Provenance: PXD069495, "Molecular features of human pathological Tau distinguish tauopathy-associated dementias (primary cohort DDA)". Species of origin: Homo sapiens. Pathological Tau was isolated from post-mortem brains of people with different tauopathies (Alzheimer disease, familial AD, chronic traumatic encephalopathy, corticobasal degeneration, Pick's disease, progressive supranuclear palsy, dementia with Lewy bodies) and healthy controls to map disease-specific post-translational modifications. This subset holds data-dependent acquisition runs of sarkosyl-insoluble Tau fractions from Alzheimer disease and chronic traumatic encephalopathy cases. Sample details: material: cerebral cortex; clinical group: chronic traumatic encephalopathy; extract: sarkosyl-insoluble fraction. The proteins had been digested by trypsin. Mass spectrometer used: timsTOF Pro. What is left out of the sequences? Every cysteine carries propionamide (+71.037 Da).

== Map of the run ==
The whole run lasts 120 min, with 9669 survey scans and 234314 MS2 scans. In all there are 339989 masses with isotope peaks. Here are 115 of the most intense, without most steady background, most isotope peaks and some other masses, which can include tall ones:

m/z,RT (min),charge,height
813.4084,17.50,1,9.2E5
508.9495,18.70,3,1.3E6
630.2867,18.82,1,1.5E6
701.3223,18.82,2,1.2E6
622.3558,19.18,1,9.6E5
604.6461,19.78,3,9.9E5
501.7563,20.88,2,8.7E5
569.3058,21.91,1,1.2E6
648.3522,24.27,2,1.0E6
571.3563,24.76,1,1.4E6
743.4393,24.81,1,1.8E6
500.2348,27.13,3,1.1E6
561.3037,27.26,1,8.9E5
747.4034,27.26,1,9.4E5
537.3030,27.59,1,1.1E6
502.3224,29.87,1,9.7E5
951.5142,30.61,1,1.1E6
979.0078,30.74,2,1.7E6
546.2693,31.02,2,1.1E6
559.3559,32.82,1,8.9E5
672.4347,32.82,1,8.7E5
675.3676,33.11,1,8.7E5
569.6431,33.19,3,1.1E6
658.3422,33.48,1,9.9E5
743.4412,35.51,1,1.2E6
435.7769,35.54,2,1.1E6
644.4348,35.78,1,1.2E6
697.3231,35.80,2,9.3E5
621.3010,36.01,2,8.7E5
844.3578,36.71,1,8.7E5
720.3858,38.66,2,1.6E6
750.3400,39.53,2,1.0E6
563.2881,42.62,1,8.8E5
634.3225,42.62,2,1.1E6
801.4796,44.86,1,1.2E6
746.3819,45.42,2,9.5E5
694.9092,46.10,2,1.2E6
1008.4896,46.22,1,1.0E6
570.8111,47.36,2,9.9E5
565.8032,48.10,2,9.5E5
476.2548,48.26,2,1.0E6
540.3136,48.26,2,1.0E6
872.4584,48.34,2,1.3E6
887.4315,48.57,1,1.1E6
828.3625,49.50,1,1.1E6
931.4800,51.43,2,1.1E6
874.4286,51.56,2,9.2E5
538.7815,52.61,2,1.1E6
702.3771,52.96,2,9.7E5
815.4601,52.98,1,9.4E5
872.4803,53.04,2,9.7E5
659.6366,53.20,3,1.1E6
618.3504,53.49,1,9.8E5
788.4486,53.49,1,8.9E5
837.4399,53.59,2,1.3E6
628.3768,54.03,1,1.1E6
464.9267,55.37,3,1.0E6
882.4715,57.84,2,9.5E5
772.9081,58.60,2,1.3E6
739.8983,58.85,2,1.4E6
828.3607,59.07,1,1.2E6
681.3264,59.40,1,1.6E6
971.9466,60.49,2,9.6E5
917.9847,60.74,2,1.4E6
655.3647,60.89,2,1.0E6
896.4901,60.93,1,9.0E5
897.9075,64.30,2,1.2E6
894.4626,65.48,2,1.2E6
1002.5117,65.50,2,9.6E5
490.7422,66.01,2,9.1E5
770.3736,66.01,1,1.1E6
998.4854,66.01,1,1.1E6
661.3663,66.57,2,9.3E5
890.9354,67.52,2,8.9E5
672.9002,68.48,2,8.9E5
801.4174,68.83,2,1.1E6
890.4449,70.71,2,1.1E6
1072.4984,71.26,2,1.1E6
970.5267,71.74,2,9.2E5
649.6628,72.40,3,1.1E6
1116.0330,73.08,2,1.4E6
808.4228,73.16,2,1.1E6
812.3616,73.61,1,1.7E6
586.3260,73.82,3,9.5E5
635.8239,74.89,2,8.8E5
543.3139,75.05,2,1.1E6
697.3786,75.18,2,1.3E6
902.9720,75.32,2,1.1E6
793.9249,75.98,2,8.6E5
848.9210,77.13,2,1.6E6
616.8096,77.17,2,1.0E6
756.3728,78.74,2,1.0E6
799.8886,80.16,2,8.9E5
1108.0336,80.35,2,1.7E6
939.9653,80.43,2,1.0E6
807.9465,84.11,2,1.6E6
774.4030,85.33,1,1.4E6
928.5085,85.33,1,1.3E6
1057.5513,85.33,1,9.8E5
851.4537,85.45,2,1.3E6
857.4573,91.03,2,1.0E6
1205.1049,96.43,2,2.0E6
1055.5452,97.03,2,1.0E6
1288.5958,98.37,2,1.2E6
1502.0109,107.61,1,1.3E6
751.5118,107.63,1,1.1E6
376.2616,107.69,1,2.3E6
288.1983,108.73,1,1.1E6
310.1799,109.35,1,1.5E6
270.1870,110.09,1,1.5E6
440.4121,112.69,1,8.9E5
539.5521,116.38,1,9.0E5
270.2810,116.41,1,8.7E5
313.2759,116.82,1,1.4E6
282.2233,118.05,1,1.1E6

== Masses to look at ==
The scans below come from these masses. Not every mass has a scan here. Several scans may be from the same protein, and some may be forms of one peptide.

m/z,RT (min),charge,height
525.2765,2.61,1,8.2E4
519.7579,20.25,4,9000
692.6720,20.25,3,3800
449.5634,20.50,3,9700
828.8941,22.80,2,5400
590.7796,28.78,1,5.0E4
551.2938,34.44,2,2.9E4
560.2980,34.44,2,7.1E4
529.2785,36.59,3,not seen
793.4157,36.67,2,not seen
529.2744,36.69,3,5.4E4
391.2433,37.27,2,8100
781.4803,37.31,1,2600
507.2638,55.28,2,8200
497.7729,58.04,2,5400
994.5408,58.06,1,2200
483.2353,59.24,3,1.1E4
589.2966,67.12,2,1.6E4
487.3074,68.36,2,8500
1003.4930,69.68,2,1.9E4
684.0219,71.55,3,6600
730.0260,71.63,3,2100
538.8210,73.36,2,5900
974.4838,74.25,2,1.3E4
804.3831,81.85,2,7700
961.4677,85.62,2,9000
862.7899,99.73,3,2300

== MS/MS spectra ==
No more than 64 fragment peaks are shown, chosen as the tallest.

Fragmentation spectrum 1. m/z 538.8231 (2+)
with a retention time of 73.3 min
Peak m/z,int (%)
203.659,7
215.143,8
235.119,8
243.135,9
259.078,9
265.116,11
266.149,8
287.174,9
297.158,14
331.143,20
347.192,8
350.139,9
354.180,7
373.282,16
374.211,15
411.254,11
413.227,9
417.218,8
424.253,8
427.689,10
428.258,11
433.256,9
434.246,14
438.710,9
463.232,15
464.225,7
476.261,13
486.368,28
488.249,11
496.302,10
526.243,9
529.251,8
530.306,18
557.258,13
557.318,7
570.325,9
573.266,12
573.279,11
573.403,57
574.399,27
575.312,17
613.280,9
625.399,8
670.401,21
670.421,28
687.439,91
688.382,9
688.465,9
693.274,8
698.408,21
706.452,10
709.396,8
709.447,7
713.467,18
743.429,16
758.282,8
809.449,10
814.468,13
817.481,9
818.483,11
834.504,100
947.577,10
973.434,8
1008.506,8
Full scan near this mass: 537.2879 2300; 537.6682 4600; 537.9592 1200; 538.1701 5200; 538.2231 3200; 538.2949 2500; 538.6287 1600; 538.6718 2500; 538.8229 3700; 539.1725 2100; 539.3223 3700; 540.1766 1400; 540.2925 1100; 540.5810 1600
Fragment annotation: y3 (373.282) | y4 (486.368) | y5 (573.403) | y6 (687.439) | y7 (834.504) | y8 (947.577) | b2 (243.135) | y6-NH3 (670.421) | y7-NH3 (817.481) | b5-H2O (573.266) | a2 (215.143) | p-NH3²⁺ (530.306)
Likeliest peptide: ELFNSILLK, 99%
From: Dedicator of cytokinesis protein 4 (DOCK4, Q8N1I0)

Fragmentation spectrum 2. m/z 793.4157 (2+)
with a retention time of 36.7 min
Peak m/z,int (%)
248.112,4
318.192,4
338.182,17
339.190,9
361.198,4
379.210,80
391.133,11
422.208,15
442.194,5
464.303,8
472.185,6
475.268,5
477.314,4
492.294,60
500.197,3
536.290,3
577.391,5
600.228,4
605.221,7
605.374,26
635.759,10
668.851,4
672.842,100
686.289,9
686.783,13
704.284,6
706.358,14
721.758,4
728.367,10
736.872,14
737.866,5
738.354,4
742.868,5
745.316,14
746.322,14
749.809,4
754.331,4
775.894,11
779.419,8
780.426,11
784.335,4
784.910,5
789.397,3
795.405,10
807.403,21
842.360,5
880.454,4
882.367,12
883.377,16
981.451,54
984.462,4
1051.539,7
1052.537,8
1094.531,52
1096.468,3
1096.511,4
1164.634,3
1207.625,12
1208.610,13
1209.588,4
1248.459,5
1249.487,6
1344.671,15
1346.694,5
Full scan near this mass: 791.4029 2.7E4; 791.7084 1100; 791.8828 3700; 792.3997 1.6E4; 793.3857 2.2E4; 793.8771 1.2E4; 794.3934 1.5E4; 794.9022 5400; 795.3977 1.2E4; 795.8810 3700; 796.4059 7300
Fragment annotation: y3 (422.208) | y6 (706.358) | y7 (807.403) | y8 (981.451) | y9 (1094.531) | y10 (1207.625) | y11 (1344.671) | y11²⁺ (672.842) | y12²⁺ (736.872) | b3 (379.210) | b4 (492.294) | b5 (605.374) | b6 (779.419) | b9 (1051.539) | b10 (1164.634) | y7-H2O (789.397) | y12-NH3²⁺ (728.367) | b3-H2O (361.198) | b4-NH3 (475.268) | p-NH3²⁺ (784.910) | b9 iso1 (1052.537)
Likeliest peptide: IQHILCTGNLCTK, 99%
From: Vacuolar protein sorting-associated protein 29 (VPS29, Q9UBQ0)

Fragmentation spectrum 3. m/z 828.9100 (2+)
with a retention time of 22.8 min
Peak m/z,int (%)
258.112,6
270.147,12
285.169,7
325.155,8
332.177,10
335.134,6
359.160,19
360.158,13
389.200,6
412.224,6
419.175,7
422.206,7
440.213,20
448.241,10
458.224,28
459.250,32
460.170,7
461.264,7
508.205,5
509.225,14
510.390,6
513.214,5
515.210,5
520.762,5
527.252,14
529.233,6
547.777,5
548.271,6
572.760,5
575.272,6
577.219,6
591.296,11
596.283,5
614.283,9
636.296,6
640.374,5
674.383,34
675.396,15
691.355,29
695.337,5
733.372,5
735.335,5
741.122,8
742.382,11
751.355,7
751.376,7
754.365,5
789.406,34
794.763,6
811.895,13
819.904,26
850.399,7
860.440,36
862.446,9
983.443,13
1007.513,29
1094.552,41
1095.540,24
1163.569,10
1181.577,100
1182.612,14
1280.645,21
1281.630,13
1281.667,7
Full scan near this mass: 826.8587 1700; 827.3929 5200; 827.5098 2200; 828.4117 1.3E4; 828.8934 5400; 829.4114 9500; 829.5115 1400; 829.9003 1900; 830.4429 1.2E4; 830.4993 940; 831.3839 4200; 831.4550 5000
Fragment annotation: y5 (459.250) | y7 (674.383) | y8 (789.406) | y9 (860.440) | y10 (1007.513) | y11 (1094.552) | y11²⁺ (547.777) | y12 (1181.577) | y12²⁺ (591.296) | y13 (1280.645) | y14²⁺ (691.355) | b10 (983.443) | y9-NH3²⁺ (422.206) | y12-H2O (1163.569) | y15-NH3²⁺ (733.372) | b3-H2O (258.112) | b4-H2O (359.160) | b5-H2O (458.224) | b9-H2O (850.399) | p-H2O²⁺ (819.904) | internal-STTV (389.200)
Likeliest peptide: SSTTVSSFAN(deam)SKPGSAK, 99%
From: Cullin-4B (CUL4B, Q13620)

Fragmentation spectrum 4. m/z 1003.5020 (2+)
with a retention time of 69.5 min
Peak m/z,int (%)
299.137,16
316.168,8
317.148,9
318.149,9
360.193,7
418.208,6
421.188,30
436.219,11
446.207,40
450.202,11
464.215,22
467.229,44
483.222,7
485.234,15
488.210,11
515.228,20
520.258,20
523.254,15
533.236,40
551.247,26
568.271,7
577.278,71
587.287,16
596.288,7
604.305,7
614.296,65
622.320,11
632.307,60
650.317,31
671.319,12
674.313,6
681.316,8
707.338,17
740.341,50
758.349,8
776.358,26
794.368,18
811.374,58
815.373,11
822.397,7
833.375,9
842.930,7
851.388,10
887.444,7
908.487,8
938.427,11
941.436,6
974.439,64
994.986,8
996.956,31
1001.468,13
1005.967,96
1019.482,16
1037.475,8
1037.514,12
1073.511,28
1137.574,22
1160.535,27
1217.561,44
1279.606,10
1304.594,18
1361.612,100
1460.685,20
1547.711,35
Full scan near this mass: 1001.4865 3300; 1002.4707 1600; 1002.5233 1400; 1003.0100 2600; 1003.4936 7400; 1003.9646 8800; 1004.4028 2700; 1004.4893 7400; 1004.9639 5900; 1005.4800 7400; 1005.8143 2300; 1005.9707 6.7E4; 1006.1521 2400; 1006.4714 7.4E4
Fragment annotation: -
Likeliest peptide: not identified

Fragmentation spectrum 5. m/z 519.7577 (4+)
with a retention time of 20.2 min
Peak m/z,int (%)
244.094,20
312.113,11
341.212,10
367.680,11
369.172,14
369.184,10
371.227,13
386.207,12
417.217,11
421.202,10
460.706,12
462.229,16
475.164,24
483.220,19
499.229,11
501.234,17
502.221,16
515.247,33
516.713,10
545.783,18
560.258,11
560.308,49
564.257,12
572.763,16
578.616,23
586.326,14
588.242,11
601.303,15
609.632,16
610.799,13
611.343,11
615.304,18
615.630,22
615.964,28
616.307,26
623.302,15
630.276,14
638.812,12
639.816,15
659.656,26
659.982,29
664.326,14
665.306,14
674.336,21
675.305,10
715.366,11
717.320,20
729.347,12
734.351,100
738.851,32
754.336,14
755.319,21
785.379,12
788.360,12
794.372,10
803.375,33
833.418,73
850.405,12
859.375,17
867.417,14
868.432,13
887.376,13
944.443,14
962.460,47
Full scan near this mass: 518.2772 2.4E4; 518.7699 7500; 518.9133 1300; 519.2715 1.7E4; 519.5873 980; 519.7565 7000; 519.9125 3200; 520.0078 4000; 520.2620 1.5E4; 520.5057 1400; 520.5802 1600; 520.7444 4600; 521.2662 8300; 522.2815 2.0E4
Fragment annotation: y5 (560.308) | y6 (734.351) | y6²⁺ (367.680) | y7 (833.418) | y7²⁺ (417.217) | y8 (962.460) | y9²⁺ (545.783) | y11²⁺ (638.812) | y12²⁺ (674.336) | y13²⁺ (738.851) | y14²⁺ (803.375) | y15²⁺ (867.417) | y15³⁺ (578.616) | y17³⁺ (659.656) | b6 (729.347) | y3-NH3 (371.227) | y6-NH3 (717.320) | y8-H2O (944.443) | y10-H2O²⁺ (601.303) | y14-H2O²⁺ (794.372) | p-H2O⁴⁺ (515.247) | internal-DQ (244.094) | internal-QKE (386.207) | internal-CGDQ (475.164) | internal-DQKE (501.234)
Likeliest peptide: VDQKEEAGEKEVCGDQIK, 99%
From: Isoform 3 of Seipin (BSCL2, Q96G97-4)

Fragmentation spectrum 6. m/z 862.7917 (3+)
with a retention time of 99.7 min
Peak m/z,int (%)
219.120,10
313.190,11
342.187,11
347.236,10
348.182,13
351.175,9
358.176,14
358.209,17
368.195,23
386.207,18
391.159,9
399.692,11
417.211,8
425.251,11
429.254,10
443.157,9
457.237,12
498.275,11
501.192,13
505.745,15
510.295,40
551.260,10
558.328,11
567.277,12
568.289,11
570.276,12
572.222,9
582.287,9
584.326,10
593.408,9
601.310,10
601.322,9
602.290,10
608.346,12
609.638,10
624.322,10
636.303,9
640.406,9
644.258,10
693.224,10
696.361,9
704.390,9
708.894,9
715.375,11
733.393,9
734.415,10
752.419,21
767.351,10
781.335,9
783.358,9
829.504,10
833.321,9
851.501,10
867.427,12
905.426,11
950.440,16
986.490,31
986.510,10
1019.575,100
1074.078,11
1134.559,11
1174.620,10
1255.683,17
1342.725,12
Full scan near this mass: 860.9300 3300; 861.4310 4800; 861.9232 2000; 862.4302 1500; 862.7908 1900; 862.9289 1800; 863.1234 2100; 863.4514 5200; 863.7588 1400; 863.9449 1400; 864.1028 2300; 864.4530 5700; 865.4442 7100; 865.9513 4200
Fragment annotation: y6 (752.419) | y7 (851.501) | y9 (1019.575) | y9²⁺ (510.295) | b5 (386.207) | b11 (986.490) | y6-H2O (734.415) | b5-H2O (368.195) | a5 (358.209)
Likeliest peptide: GSGALSQSQAVFLSSFPAVYSELLK, 60%
From: Dedicator of cytokinesis protein 4 (DOCK4, Q8N1I0), if the peptide is right

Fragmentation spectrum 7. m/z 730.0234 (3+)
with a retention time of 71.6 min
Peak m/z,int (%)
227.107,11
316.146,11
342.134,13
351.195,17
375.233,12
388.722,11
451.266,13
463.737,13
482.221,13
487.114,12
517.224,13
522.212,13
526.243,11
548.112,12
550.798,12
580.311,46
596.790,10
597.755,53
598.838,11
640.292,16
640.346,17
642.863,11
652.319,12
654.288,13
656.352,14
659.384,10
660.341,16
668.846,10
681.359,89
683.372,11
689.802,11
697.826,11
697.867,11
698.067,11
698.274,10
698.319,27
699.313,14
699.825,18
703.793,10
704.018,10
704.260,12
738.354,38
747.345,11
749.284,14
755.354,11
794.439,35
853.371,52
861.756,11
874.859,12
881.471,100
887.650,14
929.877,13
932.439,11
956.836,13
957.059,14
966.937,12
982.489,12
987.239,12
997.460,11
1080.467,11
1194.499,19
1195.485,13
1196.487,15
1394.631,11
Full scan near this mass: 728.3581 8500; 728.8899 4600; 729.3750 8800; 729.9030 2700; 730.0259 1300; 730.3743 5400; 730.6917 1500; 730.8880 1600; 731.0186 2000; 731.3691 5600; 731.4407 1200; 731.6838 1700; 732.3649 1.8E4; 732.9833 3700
Fragment annotation: y3 (451.266) | y4 (580.311) | y5 (681.359) | y6 (794.439) | y7 (881.471) | b6 (738.354) | b7 (853.371) | b10 (1194.499) | b10²⁺ (597.755) | b11²⁺ (654.288) | b12 (1394.631) | y6-H2O²⁺ (388.722)
Likeliest peptide: KEYAM(ox)VDPEDISITELYR, 90%
From: Dedicator of cytokinesis protein 4 (DOCK4, Q8N1I0)

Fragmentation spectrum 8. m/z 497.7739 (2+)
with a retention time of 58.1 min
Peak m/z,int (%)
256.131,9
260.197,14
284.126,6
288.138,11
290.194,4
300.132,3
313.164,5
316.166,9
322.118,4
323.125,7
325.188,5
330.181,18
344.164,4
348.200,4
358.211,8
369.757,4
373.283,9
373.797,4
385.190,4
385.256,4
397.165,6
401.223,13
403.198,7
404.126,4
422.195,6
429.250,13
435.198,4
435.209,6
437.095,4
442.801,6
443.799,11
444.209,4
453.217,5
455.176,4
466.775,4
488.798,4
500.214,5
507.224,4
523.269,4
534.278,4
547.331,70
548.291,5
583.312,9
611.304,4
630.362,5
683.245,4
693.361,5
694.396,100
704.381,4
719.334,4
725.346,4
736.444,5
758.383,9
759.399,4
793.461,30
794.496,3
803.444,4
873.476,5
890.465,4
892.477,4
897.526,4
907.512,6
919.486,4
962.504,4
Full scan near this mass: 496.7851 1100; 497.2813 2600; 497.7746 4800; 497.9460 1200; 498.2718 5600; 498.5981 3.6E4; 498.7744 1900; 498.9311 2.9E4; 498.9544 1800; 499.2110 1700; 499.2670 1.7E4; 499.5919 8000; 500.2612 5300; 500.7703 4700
Fragment annotation: y2 (260.197) | y3 (373.283) | y4 (547.331) | y5 (694.396) | y6 (793.461) | y7 (907.512) | y7-NH3 (890.465) | b3-NH3 (284.126) | internal-CL (288.138) | internal-CLI (401.223) | internal-FCL (435.209) | internal-VFCL (534.278) | internal-FCLI (548.291)
Likeliest peptide: SNVFCLIK, 99%
From: Dedicator of cytokinesis protein 4 (DOCK4, Q8N1I0)

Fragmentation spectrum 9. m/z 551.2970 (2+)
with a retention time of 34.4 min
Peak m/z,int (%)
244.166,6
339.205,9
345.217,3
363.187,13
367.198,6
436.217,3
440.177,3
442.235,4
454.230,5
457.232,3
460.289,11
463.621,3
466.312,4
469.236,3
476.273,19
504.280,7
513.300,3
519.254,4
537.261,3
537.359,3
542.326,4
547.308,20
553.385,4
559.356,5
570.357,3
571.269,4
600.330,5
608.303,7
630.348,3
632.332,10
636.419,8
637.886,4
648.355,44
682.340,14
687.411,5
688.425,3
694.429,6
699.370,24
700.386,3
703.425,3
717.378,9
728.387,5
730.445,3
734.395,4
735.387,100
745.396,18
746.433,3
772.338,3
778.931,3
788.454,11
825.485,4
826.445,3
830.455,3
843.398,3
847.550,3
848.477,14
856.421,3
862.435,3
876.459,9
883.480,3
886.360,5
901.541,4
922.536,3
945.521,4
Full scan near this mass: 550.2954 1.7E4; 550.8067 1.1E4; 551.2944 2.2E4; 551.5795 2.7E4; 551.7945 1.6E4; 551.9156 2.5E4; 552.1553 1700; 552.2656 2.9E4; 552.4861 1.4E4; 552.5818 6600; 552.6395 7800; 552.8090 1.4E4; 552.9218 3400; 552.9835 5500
Fragment annotation: y3 (363.187) | y4 (476.273) | y5 (547.308) | y6 (648.355) | y7 (735.387) | y8 (848.477) | b4 (367.198) | b5 (454.230) | y6-H2O (630.348) | y7-H2O (717.378) | y8-H2O (830.455) | b5-H2O (436.217) | b6-H2O (537.261) | b7-H2O (608.303) | a4 (339.205)
Likeliest peptide: (pyro)-EAALSTALSEK, 75%
From: Prelamin-A/C (LMNA, P02545), if the peptide is right

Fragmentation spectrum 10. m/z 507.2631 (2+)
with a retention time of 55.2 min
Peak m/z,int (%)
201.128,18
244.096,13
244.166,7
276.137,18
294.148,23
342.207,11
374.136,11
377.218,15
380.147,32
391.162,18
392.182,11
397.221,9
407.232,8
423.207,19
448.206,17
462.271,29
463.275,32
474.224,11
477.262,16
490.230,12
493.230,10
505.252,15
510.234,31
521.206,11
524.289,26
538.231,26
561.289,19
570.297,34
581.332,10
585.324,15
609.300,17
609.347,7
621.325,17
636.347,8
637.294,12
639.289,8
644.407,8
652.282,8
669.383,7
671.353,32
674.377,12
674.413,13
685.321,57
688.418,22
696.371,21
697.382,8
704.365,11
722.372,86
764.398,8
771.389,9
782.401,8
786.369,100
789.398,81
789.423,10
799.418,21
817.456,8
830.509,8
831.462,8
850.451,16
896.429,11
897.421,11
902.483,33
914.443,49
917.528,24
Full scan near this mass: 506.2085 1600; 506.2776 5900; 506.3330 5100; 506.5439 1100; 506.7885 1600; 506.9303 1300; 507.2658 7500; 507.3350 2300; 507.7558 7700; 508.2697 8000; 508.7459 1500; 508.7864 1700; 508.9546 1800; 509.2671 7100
Fragment annotation: y3 (377.218) | y4 (524.289) | y5 (671.353) | y6 (799.418) | y7 (914.443) | b4 (490.230) | b5 (637.294) | y6-NH3 (782.401) | y7-H2O (896.429) | y7-NH3 (897.421) | a5 (609.300)
Likeliest peptide: VDQFFVMK, 99%
From: Dedicator of cytokinesis protein 4 (DOCK4, Q8N1I0)

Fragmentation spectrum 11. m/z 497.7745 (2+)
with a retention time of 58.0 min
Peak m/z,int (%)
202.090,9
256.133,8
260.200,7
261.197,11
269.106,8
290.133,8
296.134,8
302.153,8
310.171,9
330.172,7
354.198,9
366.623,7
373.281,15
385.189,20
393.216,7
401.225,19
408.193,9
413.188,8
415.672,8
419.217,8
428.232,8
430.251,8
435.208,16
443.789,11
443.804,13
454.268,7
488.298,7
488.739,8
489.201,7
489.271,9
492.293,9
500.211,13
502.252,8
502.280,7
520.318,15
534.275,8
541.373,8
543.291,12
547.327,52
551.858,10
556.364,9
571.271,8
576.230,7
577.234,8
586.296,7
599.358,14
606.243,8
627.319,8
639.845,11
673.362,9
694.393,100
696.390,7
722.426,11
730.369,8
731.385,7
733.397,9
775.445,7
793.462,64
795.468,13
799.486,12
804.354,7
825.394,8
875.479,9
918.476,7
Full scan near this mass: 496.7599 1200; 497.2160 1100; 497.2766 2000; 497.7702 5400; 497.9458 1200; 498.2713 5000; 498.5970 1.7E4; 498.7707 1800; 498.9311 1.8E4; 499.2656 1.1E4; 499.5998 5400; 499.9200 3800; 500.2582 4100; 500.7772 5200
Same precursor as scan 8 and at about the same time. The peaks in common include scan 8's y2, y3, y4, y5 and y6.
Fragment annotation: y2 (260.200) | y3 (373.281) | y4 (547.327) | y5 (694.393) | y6 (793.462) | internal-CLI (401.225) | internal-FCL (435.208) | internal-VFCL (534.275)
Likeliest peptide: SNVFCLIK, 99%
From: Dedicator of cytokinesis protein 4 (DOCK4, Q8N1I0)

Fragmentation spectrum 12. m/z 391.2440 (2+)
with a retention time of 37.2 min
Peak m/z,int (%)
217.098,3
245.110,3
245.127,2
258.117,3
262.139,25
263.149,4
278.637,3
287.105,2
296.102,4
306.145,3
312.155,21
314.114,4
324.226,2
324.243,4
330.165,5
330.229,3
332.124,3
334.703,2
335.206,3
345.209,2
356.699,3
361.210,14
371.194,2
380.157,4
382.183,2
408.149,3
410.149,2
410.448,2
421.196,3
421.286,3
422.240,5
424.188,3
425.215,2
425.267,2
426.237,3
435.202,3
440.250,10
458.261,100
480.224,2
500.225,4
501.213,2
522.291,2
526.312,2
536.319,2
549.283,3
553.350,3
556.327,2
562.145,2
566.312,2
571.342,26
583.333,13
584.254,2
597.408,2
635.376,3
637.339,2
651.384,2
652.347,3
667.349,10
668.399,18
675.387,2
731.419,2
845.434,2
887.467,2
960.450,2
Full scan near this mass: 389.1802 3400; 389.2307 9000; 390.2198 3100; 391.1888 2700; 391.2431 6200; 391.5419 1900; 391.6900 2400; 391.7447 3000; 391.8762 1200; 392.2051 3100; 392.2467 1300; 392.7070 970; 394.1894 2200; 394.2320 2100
Fragment annotation: y2 (262.139) | y3 (361.210) | y4 (458.261) | y5 (571.342) | y6 (668.399) | y6²⁺ (334.703) | b3 (324.226) | b4 (421.286) | b6 (635.376) | y2-NH3 (245.110) | y4-H2O (440.250) | internal-PVD (312.155) | internal-PIPVD (522.291)
Likeliest peptide: LPIPVDK, 98%
From: Dedicator of cytokinesis protein 4 (DOCK4, Q8N1I0) (or a close relative)

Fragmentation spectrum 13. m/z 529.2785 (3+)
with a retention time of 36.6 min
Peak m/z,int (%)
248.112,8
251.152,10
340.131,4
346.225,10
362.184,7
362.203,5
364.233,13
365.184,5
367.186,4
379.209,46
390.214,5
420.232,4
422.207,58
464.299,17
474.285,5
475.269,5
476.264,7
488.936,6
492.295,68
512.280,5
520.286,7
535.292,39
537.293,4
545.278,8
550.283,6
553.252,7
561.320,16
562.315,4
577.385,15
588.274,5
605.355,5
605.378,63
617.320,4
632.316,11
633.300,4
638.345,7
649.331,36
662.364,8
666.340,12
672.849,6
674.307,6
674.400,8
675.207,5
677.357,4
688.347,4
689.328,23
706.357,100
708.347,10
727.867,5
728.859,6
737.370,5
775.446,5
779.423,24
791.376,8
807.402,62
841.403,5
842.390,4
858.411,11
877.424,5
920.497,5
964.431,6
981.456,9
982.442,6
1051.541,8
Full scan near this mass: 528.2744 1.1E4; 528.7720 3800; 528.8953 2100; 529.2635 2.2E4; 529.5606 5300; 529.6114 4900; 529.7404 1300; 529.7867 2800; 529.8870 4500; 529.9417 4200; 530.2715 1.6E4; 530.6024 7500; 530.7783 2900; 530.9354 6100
The same neutral mass as scan 2, in a different charge state and at about the same time. Shared peaks include scan 2's b5, b6, b9, y3, y6, y7, y8 and y11²⁺.
Fragment annotation: y3 (422.207) | y4 (535.292) | y5 (649.331) | y6 (706.357) | y7 (807.402) | y8 (981.456) | y11²⁺ (672.849) | b3 (379.209) | b4 (492.295) | b5 (605.378) | b6 (779.423) | b6²⁺ (390.214) | b9 (1051.541) | y5-NH3 (632.316) | y6-H2O (688.347) | y6-NH3 (689.328) | y8-NH3 (964.431) | y12-H2O²⁺ (727.867) | b3-NH3 (362.184) | b4-H2O (474.285) | b4-NH3 (475.269) | a4 (464.299) | a5 (577.385) | internal-HI (251.152) | internal-HIL (364.233)
Likeliest peptide: IQHILCTGNLCTK, 99%
From: Vacuolar protein sorting-associated protein 29 (VPS29, Q9UBQ0)

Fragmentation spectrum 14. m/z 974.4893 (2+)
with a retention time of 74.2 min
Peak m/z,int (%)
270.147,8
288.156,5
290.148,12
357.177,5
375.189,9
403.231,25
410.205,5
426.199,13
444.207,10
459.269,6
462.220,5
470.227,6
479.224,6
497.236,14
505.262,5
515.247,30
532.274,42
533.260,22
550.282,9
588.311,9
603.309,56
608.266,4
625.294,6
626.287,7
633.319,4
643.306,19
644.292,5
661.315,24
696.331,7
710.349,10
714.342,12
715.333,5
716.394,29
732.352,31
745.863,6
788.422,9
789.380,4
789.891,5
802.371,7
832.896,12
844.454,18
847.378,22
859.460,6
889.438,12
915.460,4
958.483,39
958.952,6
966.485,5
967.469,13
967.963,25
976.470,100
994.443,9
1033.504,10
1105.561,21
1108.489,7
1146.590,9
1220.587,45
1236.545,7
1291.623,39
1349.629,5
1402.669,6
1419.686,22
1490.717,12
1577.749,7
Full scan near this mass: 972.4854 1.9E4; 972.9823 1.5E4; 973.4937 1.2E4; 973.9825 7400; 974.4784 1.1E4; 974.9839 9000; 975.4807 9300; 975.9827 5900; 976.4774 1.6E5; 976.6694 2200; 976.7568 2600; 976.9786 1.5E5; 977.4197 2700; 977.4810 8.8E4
Fragment annotation: y4 (459.269) | y5 (588.311) | y7 (788.422) | y8 (859.460) | y9 (1033.504) | y10 (1146.590) | b8 (802.371) | b9 (915.460)
Likeliest peptide: GVESQGMLLCASIEGINR, 90%
From: Tyrosine--tRNA ligase, cytoplasmic (YARS1, P54577)

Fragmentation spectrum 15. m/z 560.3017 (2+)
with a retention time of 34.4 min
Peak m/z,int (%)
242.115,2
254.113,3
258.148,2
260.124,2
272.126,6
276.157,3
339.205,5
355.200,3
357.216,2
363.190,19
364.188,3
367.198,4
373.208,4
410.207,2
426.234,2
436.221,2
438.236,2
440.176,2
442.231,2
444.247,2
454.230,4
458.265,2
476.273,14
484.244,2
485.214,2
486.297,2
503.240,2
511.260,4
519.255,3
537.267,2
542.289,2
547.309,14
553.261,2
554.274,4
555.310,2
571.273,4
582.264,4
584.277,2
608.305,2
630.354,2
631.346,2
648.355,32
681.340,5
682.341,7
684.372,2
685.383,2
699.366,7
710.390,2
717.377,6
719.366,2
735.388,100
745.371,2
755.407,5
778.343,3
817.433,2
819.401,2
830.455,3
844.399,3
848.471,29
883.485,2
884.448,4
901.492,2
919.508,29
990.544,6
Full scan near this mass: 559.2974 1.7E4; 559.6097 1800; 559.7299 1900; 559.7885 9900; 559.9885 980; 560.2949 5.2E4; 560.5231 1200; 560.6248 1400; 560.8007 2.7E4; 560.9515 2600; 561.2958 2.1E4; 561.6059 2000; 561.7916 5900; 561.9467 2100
Fragment annotation: y2 (276.157) | y3 (363.190) | y4 (476.273) | y5 (547.309) | y6 (648.355) | y7 (735.388) | y8 (848.471) | y9 (919.508) | y10 (990.544) | b3 (272.126) | y2-H2O (258.148) | y4-H2O (458.265) | y6-H2O (630.354) | y7-H2O (717.377) | y8-H2O (830.455) | y9-H2O (901.492) | b3-H2O (254.113) | b4-H2O (367.198) | b5-H2O (454.230) | internal-STA-H2O (242.115) | internal-STA (260.124) | internal-ALST (373.208)
Likeliest peptide: EAALSTALSEK, 99%
From: Prelamin-A/C (LMNA, P02545)

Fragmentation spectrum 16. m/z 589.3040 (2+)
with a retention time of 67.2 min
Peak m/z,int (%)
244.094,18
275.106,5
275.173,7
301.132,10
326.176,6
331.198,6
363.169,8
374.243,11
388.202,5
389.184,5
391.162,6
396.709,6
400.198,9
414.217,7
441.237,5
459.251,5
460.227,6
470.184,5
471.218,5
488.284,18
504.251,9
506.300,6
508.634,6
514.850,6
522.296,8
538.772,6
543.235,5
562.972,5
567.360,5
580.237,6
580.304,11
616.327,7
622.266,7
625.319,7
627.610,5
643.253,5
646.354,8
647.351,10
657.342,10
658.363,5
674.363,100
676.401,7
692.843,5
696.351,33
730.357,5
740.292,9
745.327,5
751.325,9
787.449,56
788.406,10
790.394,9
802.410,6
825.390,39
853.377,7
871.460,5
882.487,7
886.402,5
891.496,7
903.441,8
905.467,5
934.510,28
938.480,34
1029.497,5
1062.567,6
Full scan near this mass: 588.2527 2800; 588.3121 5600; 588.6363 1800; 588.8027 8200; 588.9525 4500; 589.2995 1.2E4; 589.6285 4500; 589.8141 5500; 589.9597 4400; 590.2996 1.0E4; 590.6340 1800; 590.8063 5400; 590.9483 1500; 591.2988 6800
Fragment annotation: y2 (275.173) | y3 (374.243) | y4 (488.284) | y5 (674.363) | y6 (787.449) | y7 (934.510) | y9 (1062.567) | b3 (244.094) | b4 (391.162) | b5 (504.251) | b8 (903.441) | y5-NH3 (657.342) | y7-NH3²⁺ (459.251) | b8-NH3 (886.402) | a4 (363.169) | p-H2O²⁺ (580.304) | internal-WN (301.132) | internal-WNV (400.198) | internal-IWN (414.217)
Likeliest peptide: N(deam)GAFIWNVQK, 98%
From: WD repeat-containing protein 17 (WDR17, Q8IZU2)

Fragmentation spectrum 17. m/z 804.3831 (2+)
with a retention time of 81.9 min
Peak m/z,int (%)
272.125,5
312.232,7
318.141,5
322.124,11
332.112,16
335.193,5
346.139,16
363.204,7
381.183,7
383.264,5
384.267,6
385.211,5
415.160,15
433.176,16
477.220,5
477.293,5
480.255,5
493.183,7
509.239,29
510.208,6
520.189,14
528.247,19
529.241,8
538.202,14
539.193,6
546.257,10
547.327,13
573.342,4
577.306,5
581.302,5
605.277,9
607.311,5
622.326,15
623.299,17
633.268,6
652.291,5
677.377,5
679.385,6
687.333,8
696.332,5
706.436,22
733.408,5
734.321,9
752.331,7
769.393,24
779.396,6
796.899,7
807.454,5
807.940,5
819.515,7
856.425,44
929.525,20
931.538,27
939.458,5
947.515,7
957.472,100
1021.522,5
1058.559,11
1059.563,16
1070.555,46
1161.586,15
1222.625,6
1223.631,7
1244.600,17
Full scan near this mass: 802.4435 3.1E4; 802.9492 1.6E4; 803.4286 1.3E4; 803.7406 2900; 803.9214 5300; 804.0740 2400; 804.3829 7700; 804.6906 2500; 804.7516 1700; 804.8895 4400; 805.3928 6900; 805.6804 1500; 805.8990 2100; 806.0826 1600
Fragment annotation: y3 (335.193) | y4 (509.239) | y5 (622.326) | y6 (769.393) | y7 (856.425) | y8 (957.472) | y9 (1070.555) | y10 (1244.600) | y11²⁺ (696.332) | b4 (538.202) | b6 (752.331) | y8-H2O (939.458) | y11-H2O²⁺ (687.333) | b3-H2O (346.139) | b4-H2O (520.189) | b5-H2O (633.268) | b6-H2O (734.321) | internal-FC (322.124)
Likeliest peptide: ESFCITSFLCSTK, 99%
From: Dedicator of cytokinesis protein 4 (DOCK4, Q8N1I0)

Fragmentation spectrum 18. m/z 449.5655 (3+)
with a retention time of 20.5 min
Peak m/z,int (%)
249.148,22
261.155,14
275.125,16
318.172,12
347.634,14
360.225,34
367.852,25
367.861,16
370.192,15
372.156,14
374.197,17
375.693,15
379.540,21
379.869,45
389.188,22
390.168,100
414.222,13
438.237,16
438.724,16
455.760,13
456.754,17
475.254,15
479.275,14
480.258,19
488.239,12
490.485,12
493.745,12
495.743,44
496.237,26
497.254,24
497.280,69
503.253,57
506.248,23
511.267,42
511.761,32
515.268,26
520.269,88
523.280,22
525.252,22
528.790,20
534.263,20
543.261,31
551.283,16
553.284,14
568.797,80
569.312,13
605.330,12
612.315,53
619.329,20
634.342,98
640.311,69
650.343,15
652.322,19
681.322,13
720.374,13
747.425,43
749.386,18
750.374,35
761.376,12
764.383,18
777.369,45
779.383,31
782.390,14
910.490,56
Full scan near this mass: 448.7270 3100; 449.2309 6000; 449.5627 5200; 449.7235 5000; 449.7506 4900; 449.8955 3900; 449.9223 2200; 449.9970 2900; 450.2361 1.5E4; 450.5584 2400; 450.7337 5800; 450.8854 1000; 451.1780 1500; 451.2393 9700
Fragment annotation: -
Likeliest peptide: unidentified

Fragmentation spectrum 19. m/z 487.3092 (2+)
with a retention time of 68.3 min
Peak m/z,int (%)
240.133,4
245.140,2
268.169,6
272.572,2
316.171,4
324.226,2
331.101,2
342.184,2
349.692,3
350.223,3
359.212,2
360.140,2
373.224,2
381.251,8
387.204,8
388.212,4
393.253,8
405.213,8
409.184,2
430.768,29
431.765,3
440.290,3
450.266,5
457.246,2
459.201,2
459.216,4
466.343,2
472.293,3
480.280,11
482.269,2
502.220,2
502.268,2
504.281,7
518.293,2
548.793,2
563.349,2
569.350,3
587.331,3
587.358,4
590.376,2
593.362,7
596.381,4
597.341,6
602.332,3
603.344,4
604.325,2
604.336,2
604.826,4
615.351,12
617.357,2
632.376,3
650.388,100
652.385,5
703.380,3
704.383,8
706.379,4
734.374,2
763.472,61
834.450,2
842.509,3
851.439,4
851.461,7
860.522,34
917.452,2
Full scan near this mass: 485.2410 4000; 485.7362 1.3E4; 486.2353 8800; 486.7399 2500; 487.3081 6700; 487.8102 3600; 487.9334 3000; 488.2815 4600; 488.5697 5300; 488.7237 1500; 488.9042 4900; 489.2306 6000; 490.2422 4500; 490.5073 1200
Fragment annotation: y3 (393.253) | y4 (480.280) | y5 (593.362) | y6 (650.388) | y7 (763.472) | y8 (860.522) | y8²⁺ (430.768) | b3 (324.226) | b4 (381.251) | y6-H2O (632.376) | y8-H2O (842.509) | b6-H2O (563.349) | internal-GISF (405.213) | internal-PIGISF (615.351)
Likeliest peptide: LPIGISFVK, 99%
From: WD repeat-containing protein 17 (WDR17, Q8IZU2)

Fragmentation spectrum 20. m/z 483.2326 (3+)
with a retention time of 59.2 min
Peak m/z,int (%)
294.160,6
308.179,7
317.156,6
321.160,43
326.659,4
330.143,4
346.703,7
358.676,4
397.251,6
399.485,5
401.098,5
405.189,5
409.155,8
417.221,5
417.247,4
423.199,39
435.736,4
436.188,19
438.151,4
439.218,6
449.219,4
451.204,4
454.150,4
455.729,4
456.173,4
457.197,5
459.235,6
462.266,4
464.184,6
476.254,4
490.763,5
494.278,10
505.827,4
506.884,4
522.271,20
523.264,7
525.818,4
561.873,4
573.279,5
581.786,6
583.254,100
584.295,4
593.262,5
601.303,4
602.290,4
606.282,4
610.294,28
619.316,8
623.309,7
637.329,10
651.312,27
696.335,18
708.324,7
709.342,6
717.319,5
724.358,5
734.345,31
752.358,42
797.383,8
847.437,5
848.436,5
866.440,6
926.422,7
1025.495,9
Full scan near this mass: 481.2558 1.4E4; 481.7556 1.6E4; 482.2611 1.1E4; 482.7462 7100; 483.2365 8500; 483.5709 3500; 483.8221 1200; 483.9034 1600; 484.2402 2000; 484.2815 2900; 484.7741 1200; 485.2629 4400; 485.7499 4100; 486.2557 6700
Fragment annotation: y2 (321.160) | y3 (436.188) | y4 (583.254) | y5 (696.335) | y6 (797.383) | y7 (926.422) | y8 (1025.495) | y9²⁺ (581.786) | y10²⁺ (610.294) | b4 (423.199) | b5 (522.271) | b6 (651.312) | b7 (752.358) | y9-NH3²⁺ (573.279) | b4-H2O (405.189) | b6-H2O²⁺ (317.156) | b7-H2O (734.345) | b8-H2O (847.437)
Likeliest peptide: DLGHVETIFDCK, 99%
From: WD repeat-containing protein 17 (WDR17, Q8IZU2)

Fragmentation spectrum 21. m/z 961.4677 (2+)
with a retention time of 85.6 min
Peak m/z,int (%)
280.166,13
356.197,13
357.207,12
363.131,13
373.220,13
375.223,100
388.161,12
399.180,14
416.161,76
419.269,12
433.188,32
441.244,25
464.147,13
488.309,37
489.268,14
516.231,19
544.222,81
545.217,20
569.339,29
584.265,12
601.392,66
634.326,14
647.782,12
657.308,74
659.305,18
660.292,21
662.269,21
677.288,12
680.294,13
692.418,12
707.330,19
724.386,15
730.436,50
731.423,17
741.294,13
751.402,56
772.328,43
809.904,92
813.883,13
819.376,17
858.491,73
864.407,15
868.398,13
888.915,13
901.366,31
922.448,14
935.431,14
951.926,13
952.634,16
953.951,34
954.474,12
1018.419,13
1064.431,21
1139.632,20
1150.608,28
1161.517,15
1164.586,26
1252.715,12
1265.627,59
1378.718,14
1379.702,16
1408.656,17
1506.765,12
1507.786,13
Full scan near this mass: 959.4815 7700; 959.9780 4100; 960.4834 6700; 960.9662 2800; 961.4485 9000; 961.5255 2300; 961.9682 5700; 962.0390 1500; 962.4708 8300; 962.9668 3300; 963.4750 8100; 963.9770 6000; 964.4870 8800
Fragment annotation: y3 (375.223) | y4 (488.309) | y5 (601.392) | y6 (730.436) | y7 (858.491) | y9 (1150.608) | y10 (1265.627) | y11 (1378.718) | y12 (1506.765) | b3 (416.161) | b4 (544.222) | b5 (657.308) | b6 (772.328) | b7 (901.366) | b8 (1064.431) | y3-H2O (357.207) | a3 (388.161)
Likeliest peptide: (fo)-MQQQLDEYQELLDIK, 90%
From: Prelamin-A/C (LMNA, P02545)

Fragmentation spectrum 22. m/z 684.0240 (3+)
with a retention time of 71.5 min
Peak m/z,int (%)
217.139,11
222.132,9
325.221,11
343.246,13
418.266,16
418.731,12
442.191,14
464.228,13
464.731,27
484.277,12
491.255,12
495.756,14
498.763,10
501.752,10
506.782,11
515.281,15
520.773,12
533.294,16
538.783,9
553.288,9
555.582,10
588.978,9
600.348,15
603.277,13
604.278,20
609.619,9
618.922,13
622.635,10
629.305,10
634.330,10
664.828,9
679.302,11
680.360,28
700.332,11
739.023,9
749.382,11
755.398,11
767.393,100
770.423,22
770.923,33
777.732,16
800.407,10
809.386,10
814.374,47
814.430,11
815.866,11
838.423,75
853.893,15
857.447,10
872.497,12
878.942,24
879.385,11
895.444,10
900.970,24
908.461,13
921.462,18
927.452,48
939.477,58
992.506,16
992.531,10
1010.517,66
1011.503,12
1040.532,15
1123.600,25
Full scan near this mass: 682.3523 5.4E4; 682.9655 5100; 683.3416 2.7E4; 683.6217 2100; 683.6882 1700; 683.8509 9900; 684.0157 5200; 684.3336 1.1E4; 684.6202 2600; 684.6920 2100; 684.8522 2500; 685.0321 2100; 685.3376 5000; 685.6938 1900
Fragment annotation: y4 (418.266) | y5 (533.294) | y6 (680.360) | y7 (767.393) | y8 (838.423) | y9 (939.477) | y10 (1010.517) | y11 (1123.600) | b5 (603.277) | b6 (700.332) | b7 (814.374) | b8 (927.452) | b8²⁺ (464.228) | b9 (1040.532) | b9²⁺ (520.773) | y5-H2O (515.281) | y7-H2O (749.382) | y9-H2O (921.462) | y10-H2O (992.506) | y17-H2O²⁺ (878.942)
Likeliest peptide: FKPDDPNLLATASFDGTIK, 99%
From: WD repeat-containing protein 17 (WDR17, Q8IZU2)

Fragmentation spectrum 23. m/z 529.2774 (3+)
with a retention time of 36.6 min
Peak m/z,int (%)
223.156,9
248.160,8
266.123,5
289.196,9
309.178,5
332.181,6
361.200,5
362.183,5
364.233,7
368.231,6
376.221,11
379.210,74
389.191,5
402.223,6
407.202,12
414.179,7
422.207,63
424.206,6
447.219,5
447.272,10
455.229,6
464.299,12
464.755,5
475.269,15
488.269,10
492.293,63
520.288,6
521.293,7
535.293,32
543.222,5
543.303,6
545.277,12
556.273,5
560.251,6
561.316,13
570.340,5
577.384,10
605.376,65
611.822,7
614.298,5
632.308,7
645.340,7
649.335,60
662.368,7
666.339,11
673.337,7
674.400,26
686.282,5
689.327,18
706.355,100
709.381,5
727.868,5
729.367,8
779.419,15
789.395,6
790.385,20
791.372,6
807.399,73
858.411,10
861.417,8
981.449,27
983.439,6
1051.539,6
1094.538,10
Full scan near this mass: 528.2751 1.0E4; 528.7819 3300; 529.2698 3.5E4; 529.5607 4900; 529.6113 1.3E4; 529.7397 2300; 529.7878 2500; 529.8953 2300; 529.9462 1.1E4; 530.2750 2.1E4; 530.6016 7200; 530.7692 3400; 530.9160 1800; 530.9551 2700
Same precursor as scan 13 and at about the same time. Recurring here: scan 13's b6, b9, y3, y4, y5, y6, y7 and y8.
Fragment annotation: y2 (248.160) | y3 (422.207) | y4 (535.293) | y5 (649.335) | y6 (706.355) | y7 (807.399) | y8 (981.449) | y9 (1094.538) | b3 (379.210) | b4 (492.293) | b5 (605.376) | b6 (779.419) | b9 (1051.539) | y5-NH3 (632.308) | y6-NH3 (689.327) | y7-H2O (789.395) | y7-NH3 (790.385) | y12-H2O²⁺ (727.868) | b3-H2O (361.200) | b3-NH3 (362.183) | b4-NH3 (475.269) | a4 (464.299) | a5 (577.384) | internal-QH (266.123) | internal-HIL (364.233)
Likeliest peptide: IQHILCTGNLCTK, 99%
From: Vacuolar protein sorting-associated protein 29 (VPS29, Q9UBQ0)

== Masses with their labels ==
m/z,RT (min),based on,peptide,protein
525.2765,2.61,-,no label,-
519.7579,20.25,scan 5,VDQKEEAGEKEVCGDQIK,BSCL2
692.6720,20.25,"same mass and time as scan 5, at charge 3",VDQKEEAGEKEVCGDQIK,BSCL2
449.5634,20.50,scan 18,no label,-
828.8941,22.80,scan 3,SSTTVSSFAN(deam)SKPGSAK,CUL4B
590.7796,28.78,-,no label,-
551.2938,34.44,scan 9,(pyro)-EAALSTALSEK (uncertain),"LMNA, if the peptide is right"
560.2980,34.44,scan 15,EAALSTALSEK,LMNA
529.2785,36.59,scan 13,IQHILCTGNLCTK,VPS29
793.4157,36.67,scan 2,IQHILCTGNLCTK,VPS29
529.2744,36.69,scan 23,IQHILCTGNLCTK,VPS29
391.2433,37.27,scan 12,LPIPVDK,DOCK4 (or a close relative)
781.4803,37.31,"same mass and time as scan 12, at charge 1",LPIPVDK,DOCK4 (or a close relative)
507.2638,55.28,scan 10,VDQFFVMK,DOCK4
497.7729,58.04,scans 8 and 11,SNVFCLIK,DOCK4
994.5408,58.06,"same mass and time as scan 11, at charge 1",SNVFCLIK,DOCK4
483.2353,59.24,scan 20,DLGHVETIFDCK,WDR17
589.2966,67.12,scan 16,N(deam)GAFIWNVQK,WDR17
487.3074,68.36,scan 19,LPIGISFVK,WDR17
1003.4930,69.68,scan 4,no label,-
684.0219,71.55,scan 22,FKPDDPNLLATASFDGTIK,WDR17
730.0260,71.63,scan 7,KEYAM(ox)VDPEDISITELYR,DOCK4
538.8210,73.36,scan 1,ELFNSILLK,DOCK4
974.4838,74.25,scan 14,GVESQGMLLCASIEGINR,YARS1
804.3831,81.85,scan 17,ESFCITSFLCSTK,DOCK4
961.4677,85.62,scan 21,(fo)-MQQQLDEYQELLDIK,LMNA
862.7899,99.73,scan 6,GSGALSQSQAVFLSSFPAVYSELLK (uncertain),"DOCK4, if the peptide is right"

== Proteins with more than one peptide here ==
- Scans 1, 7, 8, 10, 11, 12 and 17: 6 peptides of Dedicator of cytokinesis protein 4 (DOCK4, Q8N1I0). These scans cover residues 165-182, 473-479, 565-577, 856-863, 1129-1137 and 1577-1584 of its 1966 residues. 1 of the peptides could also come from a close relative. Scan 6 may belong here too.
- Scans 15 and 21: 2 peptides of Prelamin-A/C (LMNA, P02545). These scans cover residues 145-155 and 352-366 of its 664 residues. Scan 9 may belong here too.
- Scans 16, 19, 20 and 22: 4 peptides of WD repeat-containing protein 17 (WDR17, Q8IZU2). These scans cover residues 389-419, 459-468 and 1112-1120 of its 1322 residues.